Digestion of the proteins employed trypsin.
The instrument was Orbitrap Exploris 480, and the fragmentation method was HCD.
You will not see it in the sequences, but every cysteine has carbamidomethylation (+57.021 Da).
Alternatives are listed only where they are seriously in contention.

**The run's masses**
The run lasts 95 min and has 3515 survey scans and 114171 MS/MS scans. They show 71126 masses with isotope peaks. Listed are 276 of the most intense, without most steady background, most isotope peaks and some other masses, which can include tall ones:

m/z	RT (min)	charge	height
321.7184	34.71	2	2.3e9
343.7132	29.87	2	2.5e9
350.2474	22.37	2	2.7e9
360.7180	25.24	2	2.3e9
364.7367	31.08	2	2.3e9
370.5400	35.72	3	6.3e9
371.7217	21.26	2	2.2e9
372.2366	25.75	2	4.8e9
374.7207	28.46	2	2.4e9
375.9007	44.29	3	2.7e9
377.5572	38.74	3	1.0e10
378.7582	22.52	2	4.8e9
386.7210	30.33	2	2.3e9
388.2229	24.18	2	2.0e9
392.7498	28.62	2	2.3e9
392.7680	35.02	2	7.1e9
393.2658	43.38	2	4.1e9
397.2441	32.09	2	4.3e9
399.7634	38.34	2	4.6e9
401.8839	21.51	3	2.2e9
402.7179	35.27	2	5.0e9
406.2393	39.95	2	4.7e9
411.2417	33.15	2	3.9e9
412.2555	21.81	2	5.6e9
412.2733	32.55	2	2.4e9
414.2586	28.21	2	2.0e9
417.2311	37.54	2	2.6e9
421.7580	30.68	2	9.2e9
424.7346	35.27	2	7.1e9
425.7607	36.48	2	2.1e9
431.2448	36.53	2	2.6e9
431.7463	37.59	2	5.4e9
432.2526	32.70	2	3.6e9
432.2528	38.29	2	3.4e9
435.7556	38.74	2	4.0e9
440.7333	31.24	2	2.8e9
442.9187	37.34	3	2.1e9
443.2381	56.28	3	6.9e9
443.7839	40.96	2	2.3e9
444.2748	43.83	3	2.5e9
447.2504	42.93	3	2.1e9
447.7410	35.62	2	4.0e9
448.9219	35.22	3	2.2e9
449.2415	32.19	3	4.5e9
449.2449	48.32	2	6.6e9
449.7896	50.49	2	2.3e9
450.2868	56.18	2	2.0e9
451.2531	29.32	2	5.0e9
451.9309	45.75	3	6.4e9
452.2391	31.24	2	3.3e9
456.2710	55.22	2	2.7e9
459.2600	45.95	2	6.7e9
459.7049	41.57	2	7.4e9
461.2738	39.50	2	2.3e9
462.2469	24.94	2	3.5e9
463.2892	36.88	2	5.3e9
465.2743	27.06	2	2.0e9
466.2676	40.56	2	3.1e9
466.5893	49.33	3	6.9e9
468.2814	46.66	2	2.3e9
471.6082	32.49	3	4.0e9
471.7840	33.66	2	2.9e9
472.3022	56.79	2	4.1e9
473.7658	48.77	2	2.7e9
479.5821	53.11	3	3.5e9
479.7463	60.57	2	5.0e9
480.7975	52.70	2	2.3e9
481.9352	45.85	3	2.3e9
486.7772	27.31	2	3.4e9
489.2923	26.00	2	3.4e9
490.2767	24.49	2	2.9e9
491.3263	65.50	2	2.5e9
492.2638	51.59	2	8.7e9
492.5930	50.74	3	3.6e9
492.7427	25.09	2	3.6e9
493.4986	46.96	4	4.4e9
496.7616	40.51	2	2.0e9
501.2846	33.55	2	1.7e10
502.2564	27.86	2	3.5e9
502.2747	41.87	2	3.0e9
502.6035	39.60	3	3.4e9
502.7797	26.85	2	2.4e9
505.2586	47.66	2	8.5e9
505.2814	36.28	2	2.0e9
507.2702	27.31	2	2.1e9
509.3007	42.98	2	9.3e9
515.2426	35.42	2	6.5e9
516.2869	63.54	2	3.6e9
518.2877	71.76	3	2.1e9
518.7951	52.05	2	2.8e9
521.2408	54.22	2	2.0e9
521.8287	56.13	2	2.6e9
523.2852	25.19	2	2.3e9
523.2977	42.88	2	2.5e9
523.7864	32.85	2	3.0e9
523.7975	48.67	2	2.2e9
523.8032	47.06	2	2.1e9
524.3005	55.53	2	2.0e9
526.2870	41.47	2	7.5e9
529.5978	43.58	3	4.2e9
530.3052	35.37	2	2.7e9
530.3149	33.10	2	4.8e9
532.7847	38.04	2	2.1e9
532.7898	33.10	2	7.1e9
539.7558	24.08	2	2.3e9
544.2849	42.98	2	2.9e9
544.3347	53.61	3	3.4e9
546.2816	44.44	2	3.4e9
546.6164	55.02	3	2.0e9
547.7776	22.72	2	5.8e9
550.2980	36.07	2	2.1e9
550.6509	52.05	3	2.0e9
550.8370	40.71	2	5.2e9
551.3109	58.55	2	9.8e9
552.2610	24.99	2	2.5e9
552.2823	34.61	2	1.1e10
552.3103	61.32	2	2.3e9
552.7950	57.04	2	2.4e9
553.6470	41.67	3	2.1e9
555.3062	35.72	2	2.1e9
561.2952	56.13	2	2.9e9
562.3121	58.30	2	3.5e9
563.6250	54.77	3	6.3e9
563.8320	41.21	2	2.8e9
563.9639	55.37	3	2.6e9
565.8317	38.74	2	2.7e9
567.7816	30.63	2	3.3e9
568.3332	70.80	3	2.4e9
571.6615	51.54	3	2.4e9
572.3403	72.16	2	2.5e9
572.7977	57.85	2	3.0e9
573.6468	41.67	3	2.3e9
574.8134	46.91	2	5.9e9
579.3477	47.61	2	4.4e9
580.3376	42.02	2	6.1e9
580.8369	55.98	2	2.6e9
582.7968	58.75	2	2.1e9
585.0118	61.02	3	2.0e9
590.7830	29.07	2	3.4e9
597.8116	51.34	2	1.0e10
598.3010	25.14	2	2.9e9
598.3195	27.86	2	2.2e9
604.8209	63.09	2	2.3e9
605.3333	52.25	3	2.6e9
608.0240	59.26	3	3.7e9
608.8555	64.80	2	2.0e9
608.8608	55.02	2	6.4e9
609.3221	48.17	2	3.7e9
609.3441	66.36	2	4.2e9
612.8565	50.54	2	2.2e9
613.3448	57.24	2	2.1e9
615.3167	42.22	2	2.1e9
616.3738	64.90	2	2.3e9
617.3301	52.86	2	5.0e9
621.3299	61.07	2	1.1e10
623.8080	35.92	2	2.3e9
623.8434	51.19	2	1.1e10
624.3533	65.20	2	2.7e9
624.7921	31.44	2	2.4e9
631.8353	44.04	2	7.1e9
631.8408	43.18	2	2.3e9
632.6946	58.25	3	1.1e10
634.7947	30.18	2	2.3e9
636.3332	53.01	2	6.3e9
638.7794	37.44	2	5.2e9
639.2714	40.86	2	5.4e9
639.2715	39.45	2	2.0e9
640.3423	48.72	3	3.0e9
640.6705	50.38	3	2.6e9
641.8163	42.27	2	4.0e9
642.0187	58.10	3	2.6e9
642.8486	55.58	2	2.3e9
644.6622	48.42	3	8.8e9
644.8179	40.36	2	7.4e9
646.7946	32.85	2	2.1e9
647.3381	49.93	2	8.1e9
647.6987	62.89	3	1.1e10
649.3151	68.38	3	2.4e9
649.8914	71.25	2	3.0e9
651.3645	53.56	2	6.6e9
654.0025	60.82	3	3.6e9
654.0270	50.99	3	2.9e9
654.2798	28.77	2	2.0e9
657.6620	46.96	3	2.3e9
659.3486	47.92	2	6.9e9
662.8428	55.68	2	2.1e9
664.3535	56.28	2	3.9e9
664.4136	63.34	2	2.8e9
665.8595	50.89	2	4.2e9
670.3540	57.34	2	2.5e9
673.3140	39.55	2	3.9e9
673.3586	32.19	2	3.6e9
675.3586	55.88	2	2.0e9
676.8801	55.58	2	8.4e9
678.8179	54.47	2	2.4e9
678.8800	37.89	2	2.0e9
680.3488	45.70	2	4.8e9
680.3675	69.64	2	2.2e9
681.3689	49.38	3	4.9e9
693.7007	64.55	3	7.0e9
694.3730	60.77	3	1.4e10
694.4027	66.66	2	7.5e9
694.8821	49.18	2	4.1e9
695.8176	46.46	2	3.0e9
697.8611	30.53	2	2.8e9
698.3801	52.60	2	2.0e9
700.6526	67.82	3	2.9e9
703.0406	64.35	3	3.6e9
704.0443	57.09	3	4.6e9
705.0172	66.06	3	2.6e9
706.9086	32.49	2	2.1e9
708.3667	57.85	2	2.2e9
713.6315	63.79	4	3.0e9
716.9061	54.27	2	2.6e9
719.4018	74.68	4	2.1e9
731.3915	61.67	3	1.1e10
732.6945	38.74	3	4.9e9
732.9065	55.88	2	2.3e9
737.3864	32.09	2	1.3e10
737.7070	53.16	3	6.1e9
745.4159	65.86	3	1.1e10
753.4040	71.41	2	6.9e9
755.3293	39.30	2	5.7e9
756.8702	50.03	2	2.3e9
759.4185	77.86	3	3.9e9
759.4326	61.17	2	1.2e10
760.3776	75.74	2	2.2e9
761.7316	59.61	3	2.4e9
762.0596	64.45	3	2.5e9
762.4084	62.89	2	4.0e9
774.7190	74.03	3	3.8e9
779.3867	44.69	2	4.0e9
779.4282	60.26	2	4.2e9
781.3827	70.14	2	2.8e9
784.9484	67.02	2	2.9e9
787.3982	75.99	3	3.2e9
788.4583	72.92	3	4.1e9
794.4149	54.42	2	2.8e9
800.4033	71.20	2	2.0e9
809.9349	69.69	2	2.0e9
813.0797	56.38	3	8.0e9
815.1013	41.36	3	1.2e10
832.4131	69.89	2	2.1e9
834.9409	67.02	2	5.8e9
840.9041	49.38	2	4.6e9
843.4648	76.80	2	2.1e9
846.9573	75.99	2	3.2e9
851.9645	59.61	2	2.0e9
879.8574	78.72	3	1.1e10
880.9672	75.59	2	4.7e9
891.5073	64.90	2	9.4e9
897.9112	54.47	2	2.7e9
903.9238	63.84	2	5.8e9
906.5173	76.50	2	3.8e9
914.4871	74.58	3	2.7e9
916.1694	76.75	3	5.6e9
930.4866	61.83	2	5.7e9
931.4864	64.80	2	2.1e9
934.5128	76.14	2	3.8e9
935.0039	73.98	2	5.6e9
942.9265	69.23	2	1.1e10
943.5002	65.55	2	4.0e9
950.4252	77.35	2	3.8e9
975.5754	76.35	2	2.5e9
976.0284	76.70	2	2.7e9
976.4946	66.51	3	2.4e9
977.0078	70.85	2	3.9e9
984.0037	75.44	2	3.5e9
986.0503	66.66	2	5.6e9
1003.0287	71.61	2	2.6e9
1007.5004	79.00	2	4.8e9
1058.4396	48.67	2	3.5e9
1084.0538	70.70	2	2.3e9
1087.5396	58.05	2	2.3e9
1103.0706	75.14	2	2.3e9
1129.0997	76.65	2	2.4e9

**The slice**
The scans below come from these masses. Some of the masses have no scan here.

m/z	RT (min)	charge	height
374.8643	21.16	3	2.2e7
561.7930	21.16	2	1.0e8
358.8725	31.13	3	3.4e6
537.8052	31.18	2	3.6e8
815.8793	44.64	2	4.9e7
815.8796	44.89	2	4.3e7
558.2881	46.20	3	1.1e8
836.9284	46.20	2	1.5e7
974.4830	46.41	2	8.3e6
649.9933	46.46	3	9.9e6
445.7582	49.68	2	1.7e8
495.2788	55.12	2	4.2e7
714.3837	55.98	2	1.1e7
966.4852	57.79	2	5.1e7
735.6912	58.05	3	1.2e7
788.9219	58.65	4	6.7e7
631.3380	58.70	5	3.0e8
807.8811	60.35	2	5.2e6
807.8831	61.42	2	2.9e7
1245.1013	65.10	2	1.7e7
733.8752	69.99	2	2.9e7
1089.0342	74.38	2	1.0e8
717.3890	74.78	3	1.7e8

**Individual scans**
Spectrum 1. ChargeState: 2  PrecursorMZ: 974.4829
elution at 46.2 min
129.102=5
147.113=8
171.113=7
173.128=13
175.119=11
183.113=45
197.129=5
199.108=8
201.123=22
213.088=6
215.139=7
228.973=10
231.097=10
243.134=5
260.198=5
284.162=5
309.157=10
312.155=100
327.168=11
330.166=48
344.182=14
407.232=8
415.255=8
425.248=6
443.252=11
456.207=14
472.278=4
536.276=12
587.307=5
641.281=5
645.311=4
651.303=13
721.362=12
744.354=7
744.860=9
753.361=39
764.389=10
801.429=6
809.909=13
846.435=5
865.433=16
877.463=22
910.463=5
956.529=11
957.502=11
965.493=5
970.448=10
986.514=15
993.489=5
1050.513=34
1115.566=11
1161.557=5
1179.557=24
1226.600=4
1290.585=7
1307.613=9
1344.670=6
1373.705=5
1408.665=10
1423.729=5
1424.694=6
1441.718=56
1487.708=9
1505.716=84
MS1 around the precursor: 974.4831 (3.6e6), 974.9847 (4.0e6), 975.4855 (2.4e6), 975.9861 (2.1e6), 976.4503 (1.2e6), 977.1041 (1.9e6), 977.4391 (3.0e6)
Assignments: y1 at 147.11 | y2 at 260.20 | y3 at 407.23 | y4 at 536.28 | y5 at 651.30 | y6 at 764.39 | y7 at 865.43 | y8 at 993.49 | y9 at 1050.51 | y10 at 1179.56 | y11 at 1307.61 | y12 at 1408.67 | y13 at 1505.72 | y13++ at 753.36 | y14++ at 809.91 | b2 at 201.12 | b3 at 330.17 | b4 at 443.25 | y1-H2O at 129.10 | y4-CH4SO at 472.28 | y5-CH4SO at 587.31 | y9-CH4SO at 986.51 | y10-CH4SO at 1115.57 | y10-H2O at 1161.56 | y11-NH3 at 1290.59 | y11-H2O++ at 645.31 | y12-CH4SO at 1344.67 | y13-CH4SO at 1441.72 | y13-H2O at 1487.71 | y13-CH4SO++ at 721.36 | y13-H2O++ at 744.35 | b2-H2O at 183.11 | b3-H2O at 312.16 | a2 at 173.13 | a4 at 415.26 | int PT-CO at 171.11 | int TL-H2O at 197.13 | int PT at 199.11 | int TE-H2O at 213.09 | int TL at 215.14 | int TE at 231.10 | int EL at 243.13 | int PTQ-H2O at 309.16 | int PTQ at 327.17 | int TEL at 344.18 | int PTQE at 456.21 | y13-H2O++ M+1 at 744.86
Proposed sequence: VTELPTQEGQTLDEM[Oxidation]IK (confidence 0.99)

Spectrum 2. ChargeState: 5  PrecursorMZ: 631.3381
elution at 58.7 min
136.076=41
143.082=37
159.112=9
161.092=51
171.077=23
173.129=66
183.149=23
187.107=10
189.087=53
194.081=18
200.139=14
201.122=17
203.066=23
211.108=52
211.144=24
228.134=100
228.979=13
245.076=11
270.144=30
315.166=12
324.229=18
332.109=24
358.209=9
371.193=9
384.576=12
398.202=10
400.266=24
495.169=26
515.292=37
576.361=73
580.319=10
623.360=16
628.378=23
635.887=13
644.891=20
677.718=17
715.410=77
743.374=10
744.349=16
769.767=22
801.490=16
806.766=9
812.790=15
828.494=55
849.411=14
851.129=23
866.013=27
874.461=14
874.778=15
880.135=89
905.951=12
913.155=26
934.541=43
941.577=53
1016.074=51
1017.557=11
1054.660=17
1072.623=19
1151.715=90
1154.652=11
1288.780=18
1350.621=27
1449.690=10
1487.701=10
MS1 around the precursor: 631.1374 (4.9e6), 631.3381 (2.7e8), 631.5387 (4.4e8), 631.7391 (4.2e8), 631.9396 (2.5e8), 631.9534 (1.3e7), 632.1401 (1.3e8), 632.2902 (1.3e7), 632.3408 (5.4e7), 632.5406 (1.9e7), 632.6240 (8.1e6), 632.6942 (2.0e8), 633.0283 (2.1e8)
Assignments: y3 at 400.27 | y5 at 628.38 | y6 at 715.41 | y6++ at 358.21 | y7 at 828.49 | y8 at 941.58 | y9 at 1054.66 | y10 at 1151.72 | y10++ at 576.36 | y10+++ at 384.58 | y11 at 1288.78 | y11++ at 644.89 | y14++ at 801.49 | y15++ at 866.01 | y16++ at 934.54 | y16+++ at 623.36 | y17++ at 1016.07 | y17+++ at 677.72 | y18++ at 1072.62 | y19+++ at 769.77 | y20+++ at 812.79 | y21+++ at 851.13 | y23+++ at 913.16 | b2 at 228.13 | b3 at 315.17 | b5 at 515.29 | b23+++ at 880.14 | y11-H2O++ at 635.89 | b2-NH3 at 211.11 | b4-H2O at 398.20 | a2 at 200.14 | int VS-CO at 159.11 | int ST-CO at 161.09 | int ST-H2O at 171.08 | int PL-CO at 183.15 | int VS at 187.11 | int ST at 189.09 | int SD at 203.07 | int PL at 211.14 | int PLL at 324.23 | imm. Y at 136.08
Proposed sequence: VQSTVSDEYIYHETLVHPLLLSLDK[Formyl]PK (confidence 0.75); alternatively VQSTVSDEYIYHETLVHPLLLSLDKPK[Formyl] (confidence 0.15)

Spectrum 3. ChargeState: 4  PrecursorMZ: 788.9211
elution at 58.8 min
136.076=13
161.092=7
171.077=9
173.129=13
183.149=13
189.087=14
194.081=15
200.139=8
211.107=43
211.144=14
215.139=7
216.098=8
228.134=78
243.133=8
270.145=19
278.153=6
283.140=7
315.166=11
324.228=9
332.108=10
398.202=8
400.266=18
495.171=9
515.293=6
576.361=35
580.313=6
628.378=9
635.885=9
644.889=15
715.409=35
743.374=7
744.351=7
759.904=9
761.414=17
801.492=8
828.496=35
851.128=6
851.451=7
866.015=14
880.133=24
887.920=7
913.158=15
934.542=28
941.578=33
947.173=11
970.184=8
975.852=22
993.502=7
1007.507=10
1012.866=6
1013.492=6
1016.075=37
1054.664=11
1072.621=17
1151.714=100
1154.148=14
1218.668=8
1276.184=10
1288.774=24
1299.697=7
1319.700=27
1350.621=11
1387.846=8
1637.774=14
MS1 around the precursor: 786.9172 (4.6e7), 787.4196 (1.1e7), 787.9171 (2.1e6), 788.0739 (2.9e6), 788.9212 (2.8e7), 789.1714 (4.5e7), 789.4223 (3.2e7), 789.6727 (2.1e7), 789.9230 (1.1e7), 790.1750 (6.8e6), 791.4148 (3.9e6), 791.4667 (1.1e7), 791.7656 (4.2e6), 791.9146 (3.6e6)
Assignments: y3 at 400.27 | y5 at 628.38 | y6 at 715.41 | y7 at 828.50 | y8 at 941.58 | y9 at 1054.66 | y10 at 1151.71 | y10++ at 576.36 | y11 at 1288.77 | y11++ at 644.89 | y12 at 1387.85 | y14++ at 801.49 | y15++ at 866.02 | y16++ at 934.54 | y17++ at 1016.08 | y18++ at 1072.62 | y19++ at 1154.15 | y20++ at 1218.67 | y21++ at 1276.18 | y21+++ at 851.13 | y23+++ at 913.16 | y25+++ at 975.85 | b2 at 228.13 | b3 at 315.17 | b5 at 515.29 | b23++ at 1319.70 | b23+++ at 880.13 | y11-H2O++ at 635.89 | b2-NH3 at 211.11 | b4-H2O at 398.20 | a2 at 200.14 | int ST-CO at 161.09 | int ST-H2O at 171.08 | int PL-CO at 183.15 | int ST at 189.09 | int PL at 211.14 | int TL at 215.14 | int QS at 216.10 | imm. Y at 136.08
Proposed sequence: VQSTVSDEYIYHETLVHPLLLSLDK[Formyl]PK (confidence 0.75); alternatively VQSTVSDEYIYHETLVHPLLLSLDKPK[Formyl] (confidence 0.10)

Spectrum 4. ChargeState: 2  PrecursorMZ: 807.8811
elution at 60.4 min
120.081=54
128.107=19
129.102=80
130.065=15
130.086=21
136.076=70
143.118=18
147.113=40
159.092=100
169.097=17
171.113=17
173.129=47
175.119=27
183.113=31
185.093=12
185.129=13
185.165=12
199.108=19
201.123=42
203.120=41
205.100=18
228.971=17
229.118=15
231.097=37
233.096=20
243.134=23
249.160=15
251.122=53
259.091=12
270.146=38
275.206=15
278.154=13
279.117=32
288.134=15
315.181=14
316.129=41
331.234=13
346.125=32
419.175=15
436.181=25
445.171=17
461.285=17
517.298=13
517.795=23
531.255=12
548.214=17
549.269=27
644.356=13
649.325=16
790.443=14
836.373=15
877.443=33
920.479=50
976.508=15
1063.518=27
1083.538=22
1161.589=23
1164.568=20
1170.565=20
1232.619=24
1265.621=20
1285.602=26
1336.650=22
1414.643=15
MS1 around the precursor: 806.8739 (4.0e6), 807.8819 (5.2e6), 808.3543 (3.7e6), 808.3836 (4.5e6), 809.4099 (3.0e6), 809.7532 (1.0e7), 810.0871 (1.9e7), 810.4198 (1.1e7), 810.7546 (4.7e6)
Assignments: y1 at 147.11 | y2 at 278.15 | y5 at 649.33 | y8 at 920.48 | y9 at 1083.54 | y10 at 1170.57 | y11 at 1285.60 | y12 at 1414.64 | b2 at 201.12 | y1-H2O at 129.10 | y1-NH3 at 130.09 | b2-H2O at 183.11 | a2 at 173.13 | int TED at 346.13 | imm. Y at 136.08
Proposed sequence: VTEDSYGTIQ[Deamidated]ELMK (confidence 0.95)

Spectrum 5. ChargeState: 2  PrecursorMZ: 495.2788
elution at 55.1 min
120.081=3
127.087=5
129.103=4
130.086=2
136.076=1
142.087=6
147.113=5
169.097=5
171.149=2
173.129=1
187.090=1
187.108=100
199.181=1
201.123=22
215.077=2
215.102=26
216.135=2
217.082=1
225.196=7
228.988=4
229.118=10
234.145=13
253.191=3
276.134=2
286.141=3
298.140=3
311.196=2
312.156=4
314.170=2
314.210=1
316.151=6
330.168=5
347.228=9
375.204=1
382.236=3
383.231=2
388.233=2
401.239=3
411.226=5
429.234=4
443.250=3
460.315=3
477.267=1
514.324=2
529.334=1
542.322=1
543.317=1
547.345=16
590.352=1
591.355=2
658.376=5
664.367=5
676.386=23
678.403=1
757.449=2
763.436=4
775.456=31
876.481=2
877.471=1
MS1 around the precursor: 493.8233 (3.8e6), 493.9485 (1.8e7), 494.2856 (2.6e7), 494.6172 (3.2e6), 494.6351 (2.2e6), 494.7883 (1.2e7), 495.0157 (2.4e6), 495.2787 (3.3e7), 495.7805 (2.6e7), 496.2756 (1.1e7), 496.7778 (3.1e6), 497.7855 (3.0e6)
Assignments: y1 at 147.11 | y2 at 234.15 | y3 at 347.23 | y4 at 460.32 | y5 at 547.35 | y6 at 676.39 | y7 at 775.46 | y7++ at 388.23 | b2 at 215.10 | b3 at 314.17 | y1-H2O at 129.10 | y1-NH3 at 130.09 | y2-H2O at 216.14 | y5-H2O at 529.33 | y6-H2O at 658.38 | y7-H2O at 757.45 | a2 at 187.11 | int SL-CO at 173.13 | int SL at 201.12 | int ES at 217.08 | int VE at 229.12 | int VES-H2O at 298.14 | int ESL-H2O at 312.16 | int SLL at 314.21 | int VES at 316.15 | int ESL at 330.17 | int SLLS at 401.24 | int VESL at 429.23 | int ESLL at 443.25
Proposed sequence: DVVESLLSK (confidence 0.99)

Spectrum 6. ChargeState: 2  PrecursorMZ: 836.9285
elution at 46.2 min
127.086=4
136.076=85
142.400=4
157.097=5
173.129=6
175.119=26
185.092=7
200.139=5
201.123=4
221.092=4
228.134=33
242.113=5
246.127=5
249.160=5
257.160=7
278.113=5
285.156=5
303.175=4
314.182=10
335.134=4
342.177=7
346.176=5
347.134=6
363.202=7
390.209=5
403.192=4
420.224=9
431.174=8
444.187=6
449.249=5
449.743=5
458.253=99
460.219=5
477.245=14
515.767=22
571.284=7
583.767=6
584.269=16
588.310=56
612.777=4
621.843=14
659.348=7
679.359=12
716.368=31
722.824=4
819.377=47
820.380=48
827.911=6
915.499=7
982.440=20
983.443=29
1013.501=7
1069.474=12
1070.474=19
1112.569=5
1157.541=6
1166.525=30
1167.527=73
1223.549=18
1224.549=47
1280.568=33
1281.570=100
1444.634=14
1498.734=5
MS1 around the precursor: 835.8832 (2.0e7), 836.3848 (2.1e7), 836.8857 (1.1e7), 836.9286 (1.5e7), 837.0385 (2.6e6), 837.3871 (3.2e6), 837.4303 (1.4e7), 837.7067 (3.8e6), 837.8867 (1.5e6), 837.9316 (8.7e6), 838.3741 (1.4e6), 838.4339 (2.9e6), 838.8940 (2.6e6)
Assignments: y1 at 175.12 | y7 at 915.50 | y7++ at 458.25 | y8++ at 515.77 | y10++ at 621.84 | y11++ at 679.36 | b2 at 201.12 | b4 at 431.17 | b10 at 1157.54 | b13 at 1498.73 | y7-H2O++ at 449.25 | y7-NH3++ at 449.74 | y8-NH3 at 1013.50 | y9-NH3 at 1112.57 | a2 at 173.13
Proposed sequence: SLDDIVN[Deamidated]QRDIVER (confidence 0.98)

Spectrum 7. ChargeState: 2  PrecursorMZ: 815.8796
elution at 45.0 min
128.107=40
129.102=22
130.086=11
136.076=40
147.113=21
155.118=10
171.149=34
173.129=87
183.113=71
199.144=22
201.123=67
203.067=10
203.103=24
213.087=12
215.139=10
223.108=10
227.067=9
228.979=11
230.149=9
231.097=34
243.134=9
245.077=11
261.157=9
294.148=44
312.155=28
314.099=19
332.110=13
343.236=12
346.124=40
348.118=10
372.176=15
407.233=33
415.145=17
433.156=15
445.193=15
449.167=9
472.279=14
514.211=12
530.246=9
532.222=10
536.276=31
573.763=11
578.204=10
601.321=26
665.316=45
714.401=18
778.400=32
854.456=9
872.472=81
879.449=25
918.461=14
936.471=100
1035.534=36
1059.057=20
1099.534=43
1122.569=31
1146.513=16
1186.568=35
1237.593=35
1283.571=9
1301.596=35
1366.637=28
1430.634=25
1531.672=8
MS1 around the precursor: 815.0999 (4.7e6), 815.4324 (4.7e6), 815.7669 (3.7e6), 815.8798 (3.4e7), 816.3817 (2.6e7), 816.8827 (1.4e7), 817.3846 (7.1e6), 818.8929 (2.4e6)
Against scan 4, the neutral mass is about 16.00 Da heavier. The peaks in common include scan 4's b2 and y1. Moved by the same mass: scan 4's y2 to 294.15, y5 to 665.32, y8 to 936.47, y9 to 1099.53, y10 to 1186.57.
Assignments: y1 at 147.11 | y2 at 294.15 | y3 at 407.23 | y4 at 536.28 | y5 at 665.32 | y6 at 778.40 | y7 at 879.45 | y8 at 936.47 | y9 at 1099.53 | y10 at 1186.57 | y11 at 1301.60 | y12 at 1430.63 | y13 at 1531.67 | b2 at 201.12 | b4 at 445.19 | b5 at 532.22 | y1-H2O at 129.10 | y1-NH3 at 130.09 | y2-CH4SO at 230.15 | y3-CH4SO at 343.24 | y4-CH4SO at 472.28 | y5-CH4SO at 601.32 | y6-CH4SO at 714.40 | y8-CH4SO at 872.47 | y8-H2O at 918.46 | y9-CH4SO at 1035.53 | y10-CH4SO at 1122.57 | y11-CH4SO at 1237.59 | y11-H2O at 1283.57 | y12-CH4SO at 1366.64 | b2-H2O at 183.11 | b3-H2O at 312.16 | b5-H2O at 514.21 | a2 at 173.13 | int DS at 203.07 | int TE-CO at 203.10 | int TE-H2O at 213.09 | int TI at 215.14 | int ED-H2O at 227.07 | int TE at 231.10 | int IQ[Deamidated] at 243.13 | int ED at 245.08 | int EDS-H2O at 314.10 | int EDS at 332.11 | int TED at 346.12 | int IQ[Deamidated]E at 372.18 | int TEDS at 433.16 | imm. Y at 136.08
Proposed sequence: VTEDSYGTIQ[Deamidated]ELM[Oxidation]K (confidence 0.99)

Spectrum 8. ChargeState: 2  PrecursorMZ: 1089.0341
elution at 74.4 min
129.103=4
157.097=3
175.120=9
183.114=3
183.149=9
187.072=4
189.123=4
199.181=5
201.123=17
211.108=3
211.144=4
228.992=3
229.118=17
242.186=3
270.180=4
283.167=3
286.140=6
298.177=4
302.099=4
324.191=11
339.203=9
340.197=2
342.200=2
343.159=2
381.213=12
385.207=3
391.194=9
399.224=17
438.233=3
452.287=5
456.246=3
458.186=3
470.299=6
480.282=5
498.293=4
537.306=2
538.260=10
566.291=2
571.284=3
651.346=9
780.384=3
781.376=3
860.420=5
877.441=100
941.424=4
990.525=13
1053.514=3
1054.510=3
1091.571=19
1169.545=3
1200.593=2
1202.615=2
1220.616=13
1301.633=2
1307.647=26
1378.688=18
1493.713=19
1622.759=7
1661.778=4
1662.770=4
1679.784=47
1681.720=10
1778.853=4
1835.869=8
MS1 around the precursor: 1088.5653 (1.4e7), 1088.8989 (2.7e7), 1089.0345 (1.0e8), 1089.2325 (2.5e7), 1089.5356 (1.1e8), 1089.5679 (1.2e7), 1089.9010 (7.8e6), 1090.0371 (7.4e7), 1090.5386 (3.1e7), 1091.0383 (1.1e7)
Assignments: y1 at 175.12 | y3 at 391.19 | y4 at 538.26 | y5 at 651.35 | y6 at 780.38 | y7 at 877.44 | y8 at 990.53 | y9 at 1091.57 | y10 at 1220.62 | y11 at 1307.65 | y12 at 1378.69 | y13 at 1493.71 | y14 at 1622.76 | y15 at 1679.78 | y16 at 1778.85 | y17 at 1835.87 | b2 at 229.12 | b3 at 342.20 | b4 at 399.22 | b5 at 498.29 | y7-NH3 at 860.42 | y10-H2O at 1202.62 | y15-H2O at 1661.78 | b2-H2O at 211.11 | b3-H2O at 324.19 | b4-H2O at 381.21 | b5-H2O at 480.28 | b6-H2O at 537.31 | b8-H2O at 781.38 | b12-H2O at 1169.55 | a2 at 201.12 | a5 at 470.30 | int GV-CO at 129.10 | int GV at 157.10 | int IP-CO at 183.15 | int GE at 187.07 | int IP at 211.14 | int VLG at 270.18 | int VGE at 286.14 | int GED at 302.10 | int GVGE at 343.16 | y15-H2O M+1 at 1662.77
Proposed sequence: EVLGVGEDASETIPELFSQ[Deamidated]R (confidence 0.98)

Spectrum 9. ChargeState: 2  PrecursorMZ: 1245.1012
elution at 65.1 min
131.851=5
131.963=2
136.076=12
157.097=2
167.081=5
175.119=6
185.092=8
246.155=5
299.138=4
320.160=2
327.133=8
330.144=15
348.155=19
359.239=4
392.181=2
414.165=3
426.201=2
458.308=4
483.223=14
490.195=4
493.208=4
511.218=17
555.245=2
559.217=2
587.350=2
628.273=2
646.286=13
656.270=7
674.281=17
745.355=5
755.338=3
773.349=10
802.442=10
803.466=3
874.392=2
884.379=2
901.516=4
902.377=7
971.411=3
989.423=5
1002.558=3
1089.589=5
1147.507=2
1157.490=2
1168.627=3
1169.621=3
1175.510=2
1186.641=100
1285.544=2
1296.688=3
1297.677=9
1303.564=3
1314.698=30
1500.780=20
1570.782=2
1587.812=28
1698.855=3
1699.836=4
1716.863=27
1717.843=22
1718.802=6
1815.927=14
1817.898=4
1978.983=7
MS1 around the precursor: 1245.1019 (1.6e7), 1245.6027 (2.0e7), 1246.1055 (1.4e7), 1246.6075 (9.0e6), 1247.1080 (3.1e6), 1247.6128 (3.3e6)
Assignments: y1 at 175.12 | y2 at 246.16 | y3 at 359.24 | y4 at 458.31 | y5 at 587.35 | y7 at 802.44 | y8 at 901.52 | y9 at 1002.56 | y10 at 1089.59 | y11 at 1186.64 | y12 at 1314.70 | y13 at 1500.78 | y14 at 1587.81 | y15 at 1716.86 | y16 at 1815.93 | y17 at 1978.98 | b2 at 185.09 | b3 at 348.16 | b4 at 511.22 | b5 at 674.28 | b6 at 773.35 | b8 at 989.42 | b9 at 1175.51 | b10 at 1303.56 | y11-H2O at 1168.63 | y11-NH3 at 1169.62 | y12-H2O at 1296.69 | y12-NH3 at 1297.68 | y14-NH3 at 1570.78 | y15-H2O at 1698.86 | y15-NH3 at 1699.84 | b2-H2O at 167.08 | b3-H2O at 330.14 | b4-H2O at 493.21 | b5-H2O at 656.27 | b6-H2O at 755.34 | b7-H2O at 884.38 | b8-H2O at 971.41 | b9-H2O at 1157.49 | b10-H2O at 1285.54 | a2 at 157.10 | a3 at 320.16 | a4 at 483.22 | a5 at 646.29 | a6 at 745.36 | a9 at 1147.51 | int YY-CO at 299.14 | int YY at 327.13 | int YVE at 392.18 | int SYY at 414.17 | int YYV at 426.20 | int YYY at 490.20 | int YYVE at 555.25 | imm. Y at 136.08
Proposed sequence: PSYYYVESWQPSTVSQEVIAR (confidence 0.99)

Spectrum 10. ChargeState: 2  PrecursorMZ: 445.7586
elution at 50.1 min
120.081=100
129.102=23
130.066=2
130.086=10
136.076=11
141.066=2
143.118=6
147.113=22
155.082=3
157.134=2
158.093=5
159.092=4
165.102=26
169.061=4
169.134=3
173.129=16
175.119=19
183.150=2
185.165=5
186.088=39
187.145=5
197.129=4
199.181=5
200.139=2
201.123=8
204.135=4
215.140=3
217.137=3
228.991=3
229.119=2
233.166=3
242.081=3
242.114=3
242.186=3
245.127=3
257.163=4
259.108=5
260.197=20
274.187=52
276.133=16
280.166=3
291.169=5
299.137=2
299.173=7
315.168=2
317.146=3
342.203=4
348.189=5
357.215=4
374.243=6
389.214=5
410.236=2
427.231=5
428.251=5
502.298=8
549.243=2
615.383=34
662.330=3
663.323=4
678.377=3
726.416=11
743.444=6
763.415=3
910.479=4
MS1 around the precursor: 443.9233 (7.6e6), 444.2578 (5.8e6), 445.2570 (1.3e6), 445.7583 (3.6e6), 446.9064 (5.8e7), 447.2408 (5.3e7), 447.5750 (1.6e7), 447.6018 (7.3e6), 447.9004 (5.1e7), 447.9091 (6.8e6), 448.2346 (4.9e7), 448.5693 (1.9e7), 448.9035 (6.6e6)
Assignments: y1 at 175.12 | y2 at 274.19 | y5 at 615.38 | y6 at 743.44 | b2 at 276.13 | b3 at 389.21 | b4 at 502.30 | y1-NH3 at 158.09 | y2-NH3 at 257.16 | y6-NH3 at 726.42 | b2-NH3 at 259.11 | int LD-CO at 201.12 | int LD at 229.12 | int LLD at 342.20 | imm. F at 120.08
Proposed sequence: FQLLDVR (confidence 0.99)

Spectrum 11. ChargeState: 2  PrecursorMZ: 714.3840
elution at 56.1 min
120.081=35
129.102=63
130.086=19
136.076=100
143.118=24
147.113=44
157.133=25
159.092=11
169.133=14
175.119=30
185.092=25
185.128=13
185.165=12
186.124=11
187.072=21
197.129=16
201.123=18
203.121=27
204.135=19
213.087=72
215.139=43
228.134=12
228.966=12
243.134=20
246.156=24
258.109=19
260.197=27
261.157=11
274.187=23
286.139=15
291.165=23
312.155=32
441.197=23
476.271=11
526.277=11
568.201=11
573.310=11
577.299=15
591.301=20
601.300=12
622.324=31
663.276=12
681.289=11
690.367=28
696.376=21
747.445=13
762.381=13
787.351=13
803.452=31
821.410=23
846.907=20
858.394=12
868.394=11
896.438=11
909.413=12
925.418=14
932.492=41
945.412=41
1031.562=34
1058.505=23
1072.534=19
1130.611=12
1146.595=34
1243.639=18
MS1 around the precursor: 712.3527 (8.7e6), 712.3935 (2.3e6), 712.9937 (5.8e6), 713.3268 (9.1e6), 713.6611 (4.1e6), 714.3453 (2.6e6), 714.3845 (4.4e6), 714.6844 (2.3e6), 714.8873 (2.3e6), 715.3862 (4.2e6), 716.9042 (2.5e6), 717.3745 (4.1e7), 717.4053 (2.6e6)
Assignments: y1 at 147.11 | y2 at 260.20 | y4 at 476.27 | y5 at 591.30 | y6 at 690.37 | y7 at 803.45 | y8 at 932.49 | y9 at 1031.56 | y10 at 1146.60 | y11 at 1243.64 | y11++ at 622.32 | b2 at 185.13 | y1-H2O at 129.10 | y1-NH3 at 130.09 | a2 at 157.13 | int PDV at 312.16 | int PDVE at 441.20
Proposed sequence: IAPDVELVDTDLK (confidence 0.99)

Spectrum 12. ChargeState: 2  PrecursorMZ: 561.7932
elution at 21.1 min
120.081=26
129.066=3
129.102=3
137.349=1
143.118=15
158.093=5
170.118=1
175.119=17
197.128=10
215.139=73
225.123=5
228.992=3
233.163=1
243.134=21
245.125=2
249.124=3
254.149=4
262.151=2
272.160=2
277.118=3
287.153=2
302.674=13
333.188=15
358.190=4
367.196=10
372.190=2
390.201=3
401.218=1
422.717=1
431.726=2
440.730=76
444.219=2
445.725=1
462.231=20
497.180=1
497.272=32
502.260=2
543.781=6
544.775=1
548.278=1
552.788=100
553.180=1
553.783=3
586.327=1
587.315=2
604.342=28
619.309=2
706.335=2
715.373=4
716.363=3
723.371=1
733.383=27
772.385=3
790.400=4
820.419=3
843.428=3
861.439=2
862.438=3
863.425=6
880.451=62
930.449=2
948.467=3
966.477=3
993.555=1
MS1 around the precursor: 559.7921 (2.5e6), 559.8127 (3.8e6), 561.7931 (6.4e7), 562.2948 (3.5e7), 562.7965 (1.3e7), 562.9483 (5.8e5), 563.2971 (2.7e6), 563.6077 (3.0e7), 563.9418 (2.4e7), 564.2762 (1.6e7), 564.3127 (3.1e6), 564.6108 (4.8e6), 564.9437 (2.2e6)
Assignments: y1 at 175.12 | y2 at 262.15 | y3 at 333.19 | y4 at 462.23 | y5 at 604.34 | y5++ at 302.67 | y6 at 733.38 | y6++ at 367.20 | y7 at 880.45 | y7++ at 440.73 | y8++ at 497.27 | b2 at 243.13 | b3 at 390.20 | b6 at 790.40 | b7 at 861.44 | b8 at 948.47 | y1-NH3 at 158.09 | y2-NH3 at 245.13 | y4-H2O at 444.22 | y5-H2O at 586.33 | y5-NH3 at 587.32 | y6-H2O at 715.37 | y6-NH3 at 716.36 | y6-H2O++ at 358.19 | y7-H2O at 862.44 | y7-NH3 at 863.43 | y7-H2O++ at 431.73 | b2-H2O at 225.12 | b3-H2O at 372.19 | b6-H2O at 772.39 | b7-H2O at 843.43 | b8-H2O at 930.45 | a2 at 215.14 | parent-H2O++ at 552.79 | int FE-CO at 249.12 | int EK[Methyl]-H2O at 254.15 | int EK[Methyl] at 272.16 | int FE at 277.12 | imm. F at 120.08
Proposed sequence: EIFEK[Methyl]EASR (confidence 0.90)

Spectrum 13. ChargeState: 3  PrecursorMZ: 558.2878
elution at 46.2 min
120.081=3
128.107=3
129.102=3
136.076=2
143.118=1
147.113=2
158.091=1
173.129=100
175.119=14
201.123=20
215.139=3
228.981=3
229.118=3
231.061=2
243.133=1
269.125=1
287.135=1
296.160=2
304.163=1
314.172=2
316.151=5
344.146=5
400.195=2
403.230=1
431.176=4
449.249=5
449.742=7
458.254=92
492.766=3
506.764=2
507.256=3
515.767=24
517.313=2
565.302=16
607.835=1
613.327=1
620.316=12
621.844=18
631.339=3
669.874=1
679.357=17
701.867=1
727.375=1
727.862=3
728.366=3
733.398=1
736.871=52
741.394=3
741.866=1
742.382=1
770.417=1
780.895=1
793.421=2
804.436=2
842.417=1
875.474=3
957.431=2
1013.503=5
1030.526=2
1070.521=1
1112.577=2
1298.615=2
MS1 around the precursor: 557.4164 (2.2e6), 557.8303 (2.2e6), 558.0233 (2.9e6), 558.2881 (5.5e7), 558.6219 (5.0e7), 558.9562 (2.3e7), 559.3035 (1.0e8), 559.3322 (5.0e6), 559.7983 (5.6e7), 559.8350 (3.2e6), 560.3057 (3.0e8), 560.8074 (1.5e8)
The same neutral mass as scan 6, in a different charge state and at about the same time. Shared peaks include that scan's b2, b4, y1, y7++, y8++, y10++ and y11++.
Assignments: y1 at 175.12 | y2 at 304.16 | y3 at 403.23 | y5 at 631.34 | y7++ at 458.25 | y8 at 1030.53 | y8++ at 515.77 | y9++ at 565.30 | y10++ at 621.84 | y11++ at 679.36 | y12++ at 736.87 | y13++ at 793.42 | b2 at 201.12 | b3 at 316.15 | b4 at 431.18 | y1-NH3 at 158.09 | y2-NH3 at 287.14 | y5-H2O at 613.33 | y6-NH3 at 770.42 | y7-H2O++ at 449.25 | y7-NH3++ at 449.74 | y8-NH3 at 1013.50 | y8-H2O++ at 506.76 | y8-NH3++ at 507.26 | y9-NH3 at 1112.58 | y12-H2O++ at 727.86 | a2 at 173.13 | int LD at 229.12 | int DD at 231.06 | int LDD at 344.15 | int N[Deamidated]QR at 400.20 | y12-H2O++ M+1 at 728.37
Proposed sequence: SLDDIVN[Deamidated]QRDIVER (confidence 0.95)

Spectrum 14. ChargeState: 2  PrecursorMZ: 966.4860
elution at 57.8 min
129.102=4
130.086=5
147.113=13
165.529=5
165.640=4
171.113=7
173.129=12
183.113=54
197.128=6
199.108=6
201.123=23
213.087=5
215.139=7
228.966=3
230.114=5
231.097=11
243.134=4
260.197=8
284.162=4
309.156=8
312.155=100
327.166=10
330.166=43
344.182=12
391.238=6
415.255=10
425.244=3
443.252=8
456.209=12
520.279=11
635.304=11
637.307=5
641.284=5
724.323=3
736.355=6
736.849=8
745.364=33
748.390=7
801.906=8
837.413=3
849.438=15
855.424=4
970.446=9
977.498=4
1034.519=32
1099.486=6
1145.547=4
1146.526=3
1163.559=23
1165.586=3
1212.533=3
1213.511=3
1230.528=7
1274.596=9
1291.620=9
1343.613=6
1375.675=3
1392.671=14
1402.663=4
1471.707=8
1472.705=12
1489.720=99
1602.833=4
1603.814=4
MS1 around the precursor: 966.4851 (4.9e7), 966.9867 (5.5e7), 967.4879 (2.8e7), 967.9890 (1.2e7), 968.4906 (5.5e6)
Compared with scan 1, the neutral mass is about 15.99 Da lighter. The peaks in common include scan 1's b2, b3, b4, y1 and y2. Shifted by that mass: scan 1's y3 to 391.24, y4 to 520.28, y5 to 635.30, y6 to 748.39, y7 to 849.44.
Assignments: y1 at 147.11 | y2 at 260.20 | y3 at 391.24 | y4 at 520.28 | y5 at 635.30 | y6 at 748.39 | y7 at 849.44 | y8 at 977.50 | y9 at 1034.52 | y10 at 1163.56 | y11 at 1291.62 | y12 at 1392.67 | y13 at 1489.72 | y13++ at 745.36 | y14++ at 801.91 | b2 at 201.12 | b3 at 330.17 | b4 at 443.25 | y1-H2O at 129.10 | y1-NH3 at 130.09 | y10-H2O at 1145.55 | y10-NH3 at 1146.53 | y11-NH3 at 1274.60 | y11-H2O++ at 637.31 | y13-H2O at 1471.71 | y13-NH3 at 1472.71 | y13-H2O++ at 736.36 | y13-NH3++ at 736.85 | b2-H2O at 183.11 | b3-H2O at 312.16 | b4-H2O at 425.24 | a2 at 173.13 | a4 at 415.26 | int PT-CO at 171.11 | int TL-H2O at 197.13 | int PT at 199.11 | int TE-H2O at 213.09 | int TL at 215.14 | int TQ at 230.11 | int TE at 231.10 | int EL at 243.13 | int PTQ-H2O at 309.16 | int PTQ at 327.17 | int TEL at 344.18 | int PTQE at 456.21 | int PTQEGQ at 641.28
Proposed sequence: VTELPTQEGQTLDEMIK (confidence 0.99)

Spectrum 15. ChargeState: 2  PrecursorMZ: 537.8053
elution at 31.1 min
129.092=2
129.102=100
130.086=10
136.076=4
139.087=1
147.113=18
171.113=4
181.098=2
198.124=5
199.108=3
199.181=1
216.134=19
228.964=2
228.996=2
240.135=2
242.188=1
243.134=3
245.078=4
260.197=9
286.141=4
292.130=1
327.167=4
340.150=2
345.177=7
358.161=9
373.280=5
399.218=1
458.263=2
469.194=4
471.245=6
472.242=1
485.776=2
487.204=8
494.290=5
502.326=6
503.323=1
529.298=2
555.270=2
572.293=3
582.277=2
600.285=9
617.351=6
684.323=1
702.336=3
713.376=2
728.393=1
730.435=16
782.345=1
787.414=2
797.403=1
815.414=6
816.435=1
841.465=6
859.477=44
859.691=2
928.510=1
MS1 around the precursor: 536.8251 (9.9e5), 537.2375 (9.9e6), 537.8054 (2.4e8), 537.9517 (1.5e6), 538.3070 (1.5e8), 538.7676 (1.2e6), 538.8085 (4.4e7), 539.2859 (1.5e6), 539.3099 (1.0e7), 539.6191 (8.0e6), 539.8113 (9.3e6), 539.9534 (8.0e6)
Assignments: y1 at 147.11 | y2 at 260.20 | y3 at 373.28 | y4 at 502.33 | y5 at 617.35 | y6 at 730.44 | y7 at 859.48 | y8++ at 494.29 | b2 at 216.13 | b3 at 345.18 | b4 at 458.26 | b6 at 702.34 | b7 at 815.41 | y1-H2O at 129.10 | y1-NH3 at 130.09 | y2-H2O at 242.19 | y7-H2O at 841.47 | y8-NH3++ at 485.78 | b2-H2O at 198.12 | b2-NH3 at 199.11 | b3-H2O at 327.17 | b6-H2O at 684.32 | b7-H2O at 797.40 | parent-NH3++ at 529.30 | int EL at 243.13 | int DE at 245.08 | int ELD-H2O at 340.15 | int ELD at 358.16 | int LDEL at 471.25 | int ELDE at 487.20
Proposed sequence: SKELDELIK (confidence 0.99)

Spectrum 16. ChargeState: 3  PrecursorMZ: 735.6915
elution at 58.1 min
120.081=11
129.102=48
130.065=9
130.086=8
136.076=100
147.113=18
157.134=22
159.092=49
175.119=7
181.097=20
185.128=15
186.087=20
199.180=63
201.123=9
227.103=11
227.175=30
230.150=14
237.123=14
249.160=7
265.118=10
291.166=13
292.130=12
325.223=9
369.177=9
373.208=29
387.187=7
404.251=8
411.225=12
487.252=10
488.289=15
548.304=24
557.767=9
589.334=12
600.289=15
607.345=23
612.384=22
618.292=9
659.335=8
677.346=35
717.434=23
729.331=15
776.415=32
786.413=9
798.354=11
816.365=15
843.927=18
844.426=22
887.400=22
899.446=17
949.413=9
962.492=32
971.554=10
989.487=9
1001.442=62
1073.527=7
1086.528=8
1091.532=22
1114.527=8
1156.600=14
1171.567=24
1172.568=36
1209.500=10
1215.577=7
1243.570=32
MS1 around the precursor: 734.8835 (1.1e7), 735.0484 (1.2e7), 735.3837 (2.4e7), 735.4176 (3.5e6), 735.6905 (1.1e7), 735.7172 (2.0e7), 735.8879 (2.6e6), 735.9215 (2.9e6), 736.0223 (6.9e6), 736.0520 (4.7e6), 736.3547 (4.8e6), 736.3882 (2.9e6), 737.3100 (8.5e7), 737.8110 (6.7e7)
Assignments: y1 at 147.11 | y3 at 291.17 | y4 at 404.25 | y6 at 548.30 | y7 at 677.35 | y8 at 776.42 | y9 at 962.49 | y10 at 1091.53 | b5 at 600.29 | b6 at 729.33 | b7 at 816.37 | b8 at 887.40 | b9 at 1001.44 | b10 at 1114.53 | b10++ at 557.77 | b11 at 1243.57 | y1-H2O at 129.10 | y1-NH3 at 130.09 | y7-H2O at 659.34 | y10-H2O at 1073.53 | b7-H2O at 798.35 | a10 at 1086.53 | a11 at 1215.58 | int EGSL at 387.19 | imm. W at 159.09
Proposed sequence: RAWADESANIEWVEGSLGSK (confidence 0.99)

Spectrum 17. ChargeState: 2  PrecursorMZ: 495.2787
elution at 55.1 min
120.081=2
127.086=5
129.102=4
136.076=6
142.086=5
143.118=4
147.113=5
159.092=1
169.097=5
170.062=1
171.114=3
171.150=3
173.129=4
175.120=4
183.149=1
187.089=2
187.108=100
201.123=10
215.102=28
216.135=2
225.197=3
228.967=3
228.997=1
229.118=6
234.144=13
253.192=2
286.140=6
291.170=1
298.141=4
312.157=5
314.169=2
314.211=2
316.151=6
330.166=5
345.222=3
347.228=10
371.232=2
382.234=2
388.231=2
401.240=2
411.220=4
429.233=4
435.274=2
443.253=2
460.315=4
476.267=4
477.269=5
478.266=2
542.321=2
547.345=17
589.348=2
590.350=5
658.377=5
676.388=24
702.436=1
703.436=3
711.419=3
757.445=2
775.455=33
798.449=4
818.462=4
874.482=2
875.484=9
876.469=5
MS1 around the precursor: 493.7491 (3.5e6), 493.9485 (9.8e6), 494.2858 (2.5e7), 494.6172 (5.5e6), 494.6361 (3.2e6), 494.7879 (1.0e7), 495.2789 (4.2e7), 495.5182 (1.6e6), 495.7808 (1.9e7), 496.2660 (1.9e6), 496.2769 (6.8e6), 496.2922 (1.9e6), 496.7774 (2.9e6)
The same precursor as scan 5 and at about the same time. Shared peaks include scan 5's y1, y2, y3, y4, y5, y6, y7 and y7++.
Assignments: y1 at 147.11 | y2 at 234.14 | y3 at 347.23 | y4 at 460.32 | y5 at 547.35 | y6 at 676.39 | y7 at 775.46 | y7++ at 388.23 | b2 at 215.10 | b3 at 314.17 | y1-H2O at 129.10 | y2-H2O at 216.14 | y6-H2O at 658.38 | y7-H2O at 757.45 | a2 at 187.11 | int SL-CO at 173.13 | int SL at 201.12 | int VE at 229.12 | int VES-H2O at 298.14 | int ESL-H2O at 312.16 | int VES at 316.15 | int ESL at 330.17 | int SLLS at 401.24 | int VESL at 429.23 | int ESLL at 443.25
Proposed sequence: DVVESLLSK (confidence 0.99)

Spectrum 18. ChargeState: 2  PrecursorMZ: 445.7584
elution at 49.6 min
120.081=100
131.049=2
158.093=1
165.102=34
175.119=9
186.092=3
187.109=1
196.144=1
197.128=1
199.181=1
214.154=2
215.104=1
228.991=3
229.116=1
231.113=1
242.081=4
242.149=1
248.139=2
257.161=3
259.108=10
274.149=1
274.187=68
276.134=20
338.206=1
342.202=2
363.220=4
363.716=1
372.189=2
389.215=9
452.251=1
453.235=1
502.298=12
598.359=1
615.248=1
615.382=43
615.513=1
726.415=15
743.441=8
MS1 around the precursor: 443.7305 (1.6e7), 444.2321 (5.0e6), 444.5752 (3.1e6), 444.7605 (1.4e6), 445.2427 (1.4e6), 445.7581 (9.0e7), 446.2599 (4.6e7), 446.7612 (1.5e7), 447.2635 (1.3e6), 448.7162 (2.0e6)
Same precursor as scan 10 and at about the same time. The peaks in common include scan 10's b2, b3, b4, y1, y2, y5 and y6.
Assignments: y1 at 175.12 | y2 at 274.19 | y5 at 615.38 | y6 at 743.44 | b2 at 276.13 | b3 at 389.22 | b4 at 502.30 | y1-NH3 at 158.09 | y2-NH3 at 257.16 | y5-NH3 at 598.36 | y6-NH3 at 726.42 | y6-H2O++ at 363.22 | b2-NH3 at 259.11 | b3-NH3 at 372.19 | a2 at 248.14 | int DV-CO at 187.11 | int QL-CO at 214.15 | int DV at 215.10 | int LD at 229.12 | int QL at 242.15 | int LLD at 342.20 | imm. F at 120.08
Proposed sequence: FQLLDVR (confidence 0.99)

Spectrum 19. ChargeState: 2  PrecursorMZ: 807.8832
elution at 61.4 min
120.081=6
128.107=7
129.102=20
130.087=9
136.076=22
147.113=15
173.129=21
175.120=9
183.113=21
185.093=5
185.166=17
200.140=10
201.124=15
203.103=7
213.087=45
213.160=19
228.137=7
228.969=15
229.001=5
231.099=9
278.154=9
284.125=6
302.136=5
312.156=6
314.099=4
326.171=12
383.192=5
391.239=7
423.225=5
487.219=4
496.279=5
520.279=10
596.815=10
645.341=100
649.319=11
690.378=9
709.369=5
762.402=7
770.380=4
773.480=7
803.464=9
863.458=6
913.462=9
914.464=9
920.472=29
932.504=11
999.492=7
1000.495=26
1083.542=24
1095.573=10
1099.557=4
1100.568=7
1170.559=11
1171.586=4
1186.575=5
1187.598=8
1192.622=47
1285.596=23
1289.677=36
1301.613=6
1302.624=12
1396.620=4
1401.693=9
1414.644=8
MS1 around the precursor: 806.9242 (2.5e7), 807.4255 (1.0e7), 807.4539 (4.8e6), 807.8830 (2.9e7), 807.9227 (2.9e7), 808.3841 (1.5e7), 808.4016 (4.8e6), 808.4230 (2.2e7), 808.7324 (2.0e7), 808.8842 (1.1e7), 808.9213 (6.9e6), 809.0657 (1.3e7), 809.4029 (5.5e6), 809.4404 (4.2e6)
Same precursor as scan 4. Recurring here: that scan's y1, y2, y5, y8, y9, y10, y11 and y12.
Assignments: y1 at 147.11 | y2 at 278.15 | y3 at 391.24 | y4 at 520.28 | y5 at 649.32 | y6 at 762.40 | y7 at 863.46 | y8 at 920.47 | y9 at 1083.54 | y10 at 1170.56 | y11 at 1285.60 | y12 at 1414.64 | b2 at 201.12 | y1-H2O at 129.10 | y1-NH3 at 130.09 | y7-H2O++ at 423.23 | y12-H2O at 1396.62 | b2-H2O at 183.11 | b3-H2O at 312.16 | a2 at 173.13 | imm. Y at 136.08
Proposed sequence: VTEDSYGTIQ[Deamidated]ELMK (confidence 0.99)

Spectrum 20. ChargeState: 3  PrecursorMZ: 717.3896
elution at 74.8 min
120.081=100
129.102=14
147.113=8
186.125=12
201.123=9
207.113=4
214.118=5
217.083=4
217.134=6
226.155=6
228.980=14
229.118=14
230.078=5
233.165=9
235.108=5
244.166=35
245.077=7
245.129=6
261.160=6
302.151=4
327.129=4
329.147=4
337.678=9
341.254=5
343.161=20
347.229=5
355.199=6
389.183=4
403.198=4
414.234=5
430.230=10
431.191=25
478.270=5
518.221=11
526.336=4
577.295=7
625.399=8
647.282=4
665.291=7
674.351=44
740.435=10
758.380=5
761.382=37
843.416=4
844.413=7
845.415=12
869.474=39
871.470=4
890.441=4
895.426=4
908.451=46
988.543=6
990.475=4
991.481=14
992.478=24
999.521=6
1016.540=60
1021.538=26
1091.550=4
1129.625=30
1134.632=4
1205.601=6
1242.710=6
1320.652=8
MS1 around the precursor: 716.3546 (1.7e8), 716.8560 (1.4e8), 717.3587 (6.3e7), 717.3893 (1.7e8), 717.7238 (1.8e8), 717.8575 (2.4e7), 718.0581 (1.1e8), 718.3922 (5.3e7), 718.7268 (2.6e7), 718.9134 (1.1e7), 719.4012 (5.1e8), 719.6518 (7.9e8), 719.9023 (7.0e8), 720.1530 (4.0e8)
Assignments: y1 at 147.11 | y2 at 244.17 | y4 at 430.23 | y5 at 577.30 | y6 at 674.35 | y6++ at 337.68 | y7 at 761.38 | y8 at 908.45 | y9 at 1021.54 | b3 at 341.25 | b5 at 526.34 | b6 at 625.40 | b7 at 740.44 | b8 at 869.47 | b9 at 1016.54 | b10 at 1129.63 | b11 at 1242.71 | y1-H2O at 129.10 | y2-H2O at 226.16 | y3-H2O at 355.20 | y8-H2O at 890.44 | b9-NH3 at 999.52 | a9 at 988.54 | int VN-CO at 186.13 | int FS-CO at 207.11 | int VN at 214.12 | int DE-CO at 217.08 | int PF-CO at 217.13 | int FI-CO at 233.17 | int FS at 235.11 | int DE at 245.08 | int PF at 245.13 | int FI at 261.16 | int PFG at 302.15 | int SPFG at 389.18 | int PFGE at 431.19 | imm. F at 120.08
Proposed sequence: KLVNAVDEFILFSPFGEPK (confidence 0.99)

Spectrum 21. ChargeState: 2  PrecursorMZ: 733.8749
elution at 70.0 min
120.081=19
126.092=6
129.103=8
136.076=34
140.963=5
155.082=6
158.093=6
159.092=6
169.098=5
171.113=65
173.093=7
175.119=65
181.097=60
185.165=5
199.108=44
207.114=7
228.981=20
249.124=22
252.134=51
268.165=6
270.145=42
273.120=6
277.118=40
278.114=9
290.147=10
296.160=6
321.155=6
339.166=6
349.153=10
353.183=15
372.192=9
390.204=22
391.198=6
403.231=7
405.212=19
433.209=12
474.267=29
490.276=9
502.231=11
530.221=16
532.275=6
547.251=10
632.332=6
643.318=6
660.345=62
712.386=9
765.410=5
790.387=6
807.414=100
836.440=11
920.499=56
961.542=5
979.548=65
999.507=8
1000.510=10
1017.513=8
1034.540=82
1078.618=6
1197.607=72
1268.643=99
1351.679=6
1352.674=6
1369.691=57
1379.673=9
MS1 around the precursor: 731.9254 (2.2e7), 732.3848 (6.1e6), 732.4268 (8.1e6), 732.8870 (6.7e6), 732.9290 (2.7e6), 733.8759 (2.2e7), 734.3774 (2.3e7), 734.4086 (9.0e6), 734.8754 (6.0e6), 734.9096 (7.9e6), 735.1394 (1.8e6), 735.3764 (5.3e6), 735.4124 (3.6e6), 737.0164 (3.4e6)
Assignments: y1 at 175.12 | y2 at 290.15 | y3 at 403.23 | y4 at 474.27 | y7 at 920.50 | y8 at 1034.54 | y9 at 1197.61 | y10 at 1268.64 | y11 at 1369.69 | b2 at 199.11 | b3 at 270.15 | b4 at 433.21 | b5 at 547.25 | y1-NH3 at 158.09 | y2-NH3 at 273.12 | y8-NH3 at 1017.51 | y11-H2O at 1351.68 | y11-NH3 at 1352.67 | b2-H2O at 181.10 | b3-H2O at 252.13 | b5-NH3 at 530.22 | a2 at 171.11 | a4 at 405.21 | int TA-H2O at 155.08 | int TA at 173.09 | int YN at 278.11 | int AYN at 349.15 | int YNL at 391.20 | imm. F at 120.08 | imm. Y at 136.08 | imm. W at 159.09
Proposed sequence: PTAYNLFWAIDR (confidence 0.99)

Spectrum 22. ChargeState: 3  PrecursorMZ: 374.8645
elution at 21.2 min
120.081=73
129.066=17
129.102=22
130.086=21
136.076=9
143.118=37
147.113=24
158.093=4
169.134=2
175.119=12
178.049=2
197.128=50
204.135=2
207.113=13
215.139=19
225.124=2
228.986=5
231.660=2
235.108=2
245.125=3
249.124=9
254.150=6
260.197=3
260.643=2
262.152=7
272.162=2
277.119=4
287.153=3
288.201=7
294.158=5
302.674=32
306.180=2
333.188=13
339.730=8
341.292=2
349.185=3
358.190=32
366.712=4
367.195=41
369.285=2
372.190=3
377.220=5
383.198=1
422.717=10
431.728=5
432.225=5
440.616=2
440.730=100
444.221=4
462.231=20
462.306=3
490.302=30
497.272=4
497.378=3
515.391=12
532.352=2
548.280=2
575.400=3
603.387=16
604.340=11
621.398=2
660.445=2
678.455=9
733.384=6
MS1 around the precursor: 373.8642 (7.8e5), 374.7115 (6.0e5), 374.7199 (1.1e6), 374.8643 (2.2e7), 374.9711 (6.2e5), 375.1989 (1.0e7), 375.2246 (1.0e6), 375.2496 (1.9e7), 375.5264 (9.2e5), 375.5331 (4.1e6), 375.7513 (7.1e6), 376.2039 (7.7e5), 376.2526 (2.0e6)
The same neutral mass as scan 12, at another charge and at about the same time. Shared peaks include scan 12's y3, y4, y5, y5++, y6, y6++, y7++ and y8++.
Assignments: y1 at 175.12 | y2 at 262.15 | y3 at 333.19 | y4 at 462.23 | y5 at 604.34 | y5++ at 302.67 | y6 at 733.38 | y6++ at 367.20 | y7++ at 440.73 | y8++ at 497.27 | y1-NH3 at 158.09 | y2-NH3 at 245.13 | y4-H2O at 444.22 | y5-NH3++ at 294.16 | y6-H2O++ at 358.19 | y7-H2O++ at 431.73 | b2-H2O at 225.12 | b3-H2O at 372.19 | a2 at 215.14 | int FE-CO at 249.12 | int EK[Methyl]-H2O at 254.15 | int EK[Methyl] at 272.16 | int FE at 277.12 | imm. F at 120.08
Proposed sequence: EIFEK[Methyl]EASR (confidence 0.90)

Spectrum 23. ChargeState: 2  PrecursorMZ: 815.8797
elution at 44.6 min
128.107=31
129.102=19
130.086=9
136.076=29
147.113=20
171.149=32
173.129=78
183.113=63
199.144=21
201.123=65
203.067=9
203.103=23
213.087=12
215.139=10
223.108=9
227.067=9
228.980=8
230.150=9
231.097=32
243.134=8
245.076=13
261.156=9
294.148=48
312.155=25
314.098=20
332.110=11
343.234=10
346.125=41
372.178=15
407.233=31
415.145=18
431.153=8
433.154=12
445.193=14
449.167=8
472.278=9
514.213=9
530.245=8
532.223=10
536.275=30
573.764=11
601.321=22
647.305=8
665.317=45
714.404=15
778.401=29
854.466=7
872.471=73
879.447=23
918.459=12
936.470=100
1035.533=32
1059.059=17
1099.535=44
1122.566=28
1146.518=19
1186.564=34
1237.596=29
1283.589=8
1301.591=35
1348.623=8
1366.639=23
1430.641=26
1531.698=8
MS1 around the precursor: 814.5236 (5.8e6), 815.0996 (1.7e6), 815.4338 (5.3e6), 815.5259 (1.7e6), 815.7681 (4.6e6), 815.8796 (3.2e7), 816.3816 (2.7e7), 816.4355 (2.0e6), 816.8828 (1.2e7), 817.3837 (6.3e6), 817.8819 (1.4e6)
Same precursor as scan 7 and at about the same time. The peaks in common include that scan's y5, y6, y7, y8, y9, y10, y11 and y12.
Assignments: y1 at 147.11 | y2 at 294.15 | y3 at 407.23 | y4 at 536.28 | y5 at 665.32 | y6 at 778.40 | y7 at 879.45 | y8 at 936.47 | y9 at 1099.54 | y10 at 1186.56 | y11 at 1301.59 | y12 at 1430.64 | b2 at 201.12 | b4 at 445.19 | b5 at 532.22 | y1-H2O at 129.10 | y1-NH3 at 130.09 | y2-CH4SO at 230.15 | y3-CH4SO at 343.23 | y4-CH4SO at 472.28 | y5-CH4SO at 601.32 | y5-H2O at 647.31 | y6-CH4SO at 714.40 | y8-CH4SO at 872.47 | y8-H2O at 918.46 | y9-CH4SO at 1035.53 | y10-CH4SO at 1122.57 | y11-CH4SO at 1237.60 | y11-H2O at 1283.59 | y12-CH4SO at 1366.64 | b2-H2O at 183.11 | b3-H2O at 312.16 | b5-H2O at 514.21 | a2 at 173.13 | int DS at 203.07 | int TE-CO at 203.10 | int TE-H2O at 213.09 | int TI at 215.14 | int ED-H2O at 227.07 | int TE at 231.10 | int IQ[Deamidated] at 243.13 | int ED at 245.08 | int EDS-H2O at 314.10 | int EDS at 332.11 | int TED at 346.13 | int IQ[Deamidated]E at 372.18 | int TEDS at 433.15 | imm. Y at 136.08
Proposed sequence: VTEDSYGTIQ[Deamidated]ELM[Oxidation]K (confidence 0.99)

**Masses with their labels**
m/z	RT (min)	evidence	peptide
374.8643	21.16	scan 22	EIFEK[Methyl]EASR
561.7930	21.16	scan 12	EIFEK[Methyl]EASR
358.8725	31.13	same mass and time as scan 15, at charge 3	SKELDELIK
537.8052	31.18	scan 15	SKELDELIK
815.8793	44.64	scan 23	VTEDSYGTIQ[Deamidated]ELM[Oxidation]K
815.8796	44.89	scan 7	VTEDSYGTIQ[Deamidated]ELM[Oxidation]K
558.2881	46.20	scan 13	SLDDIVN[Deamidated]QRDIVER
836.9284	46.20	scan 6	SLDDIVN[Deamidated]QRDIVER
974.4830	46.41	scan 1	VTELPTQEGQTLDEM[Oxidation]IK
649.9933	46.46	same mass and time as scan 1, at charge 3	VTELPTQEGQTLDEM[Oxidation]IK
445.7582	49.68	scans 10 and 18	FQLLDVR
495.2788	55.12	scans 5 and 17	DVVESLLSK
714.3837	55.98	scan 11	IAPDVELVDTDLK
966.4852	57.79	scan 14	VTELPTQEGQTLDEMIK
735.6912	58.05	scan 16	RAWADESANIEWVEGSLGSK
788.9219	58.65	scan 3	VQSTVSDEYIYHETLVHPLLLSLDK[Formyl]PK (site uncertain)
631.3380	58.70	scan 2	VQSTVSDEYIYHETLVHPLLLSLDK[Formyl]PK (site uncertain)
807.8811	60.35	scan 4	VTEDSYGTIQ[Deamidated]ELMK
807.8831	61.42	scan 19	VTEDSYGTIQ[Deamidated]ELMK
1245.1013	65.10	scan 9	PSYYYVESWQPSTVSQEVIAR
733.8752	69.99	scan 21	PTAYNLFWAIDR
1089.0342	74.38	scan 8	EVLGVGEDASETIPELFSQ[Deamidated]R
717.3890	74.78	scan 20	KLVNAVDEFILFSPFGEPK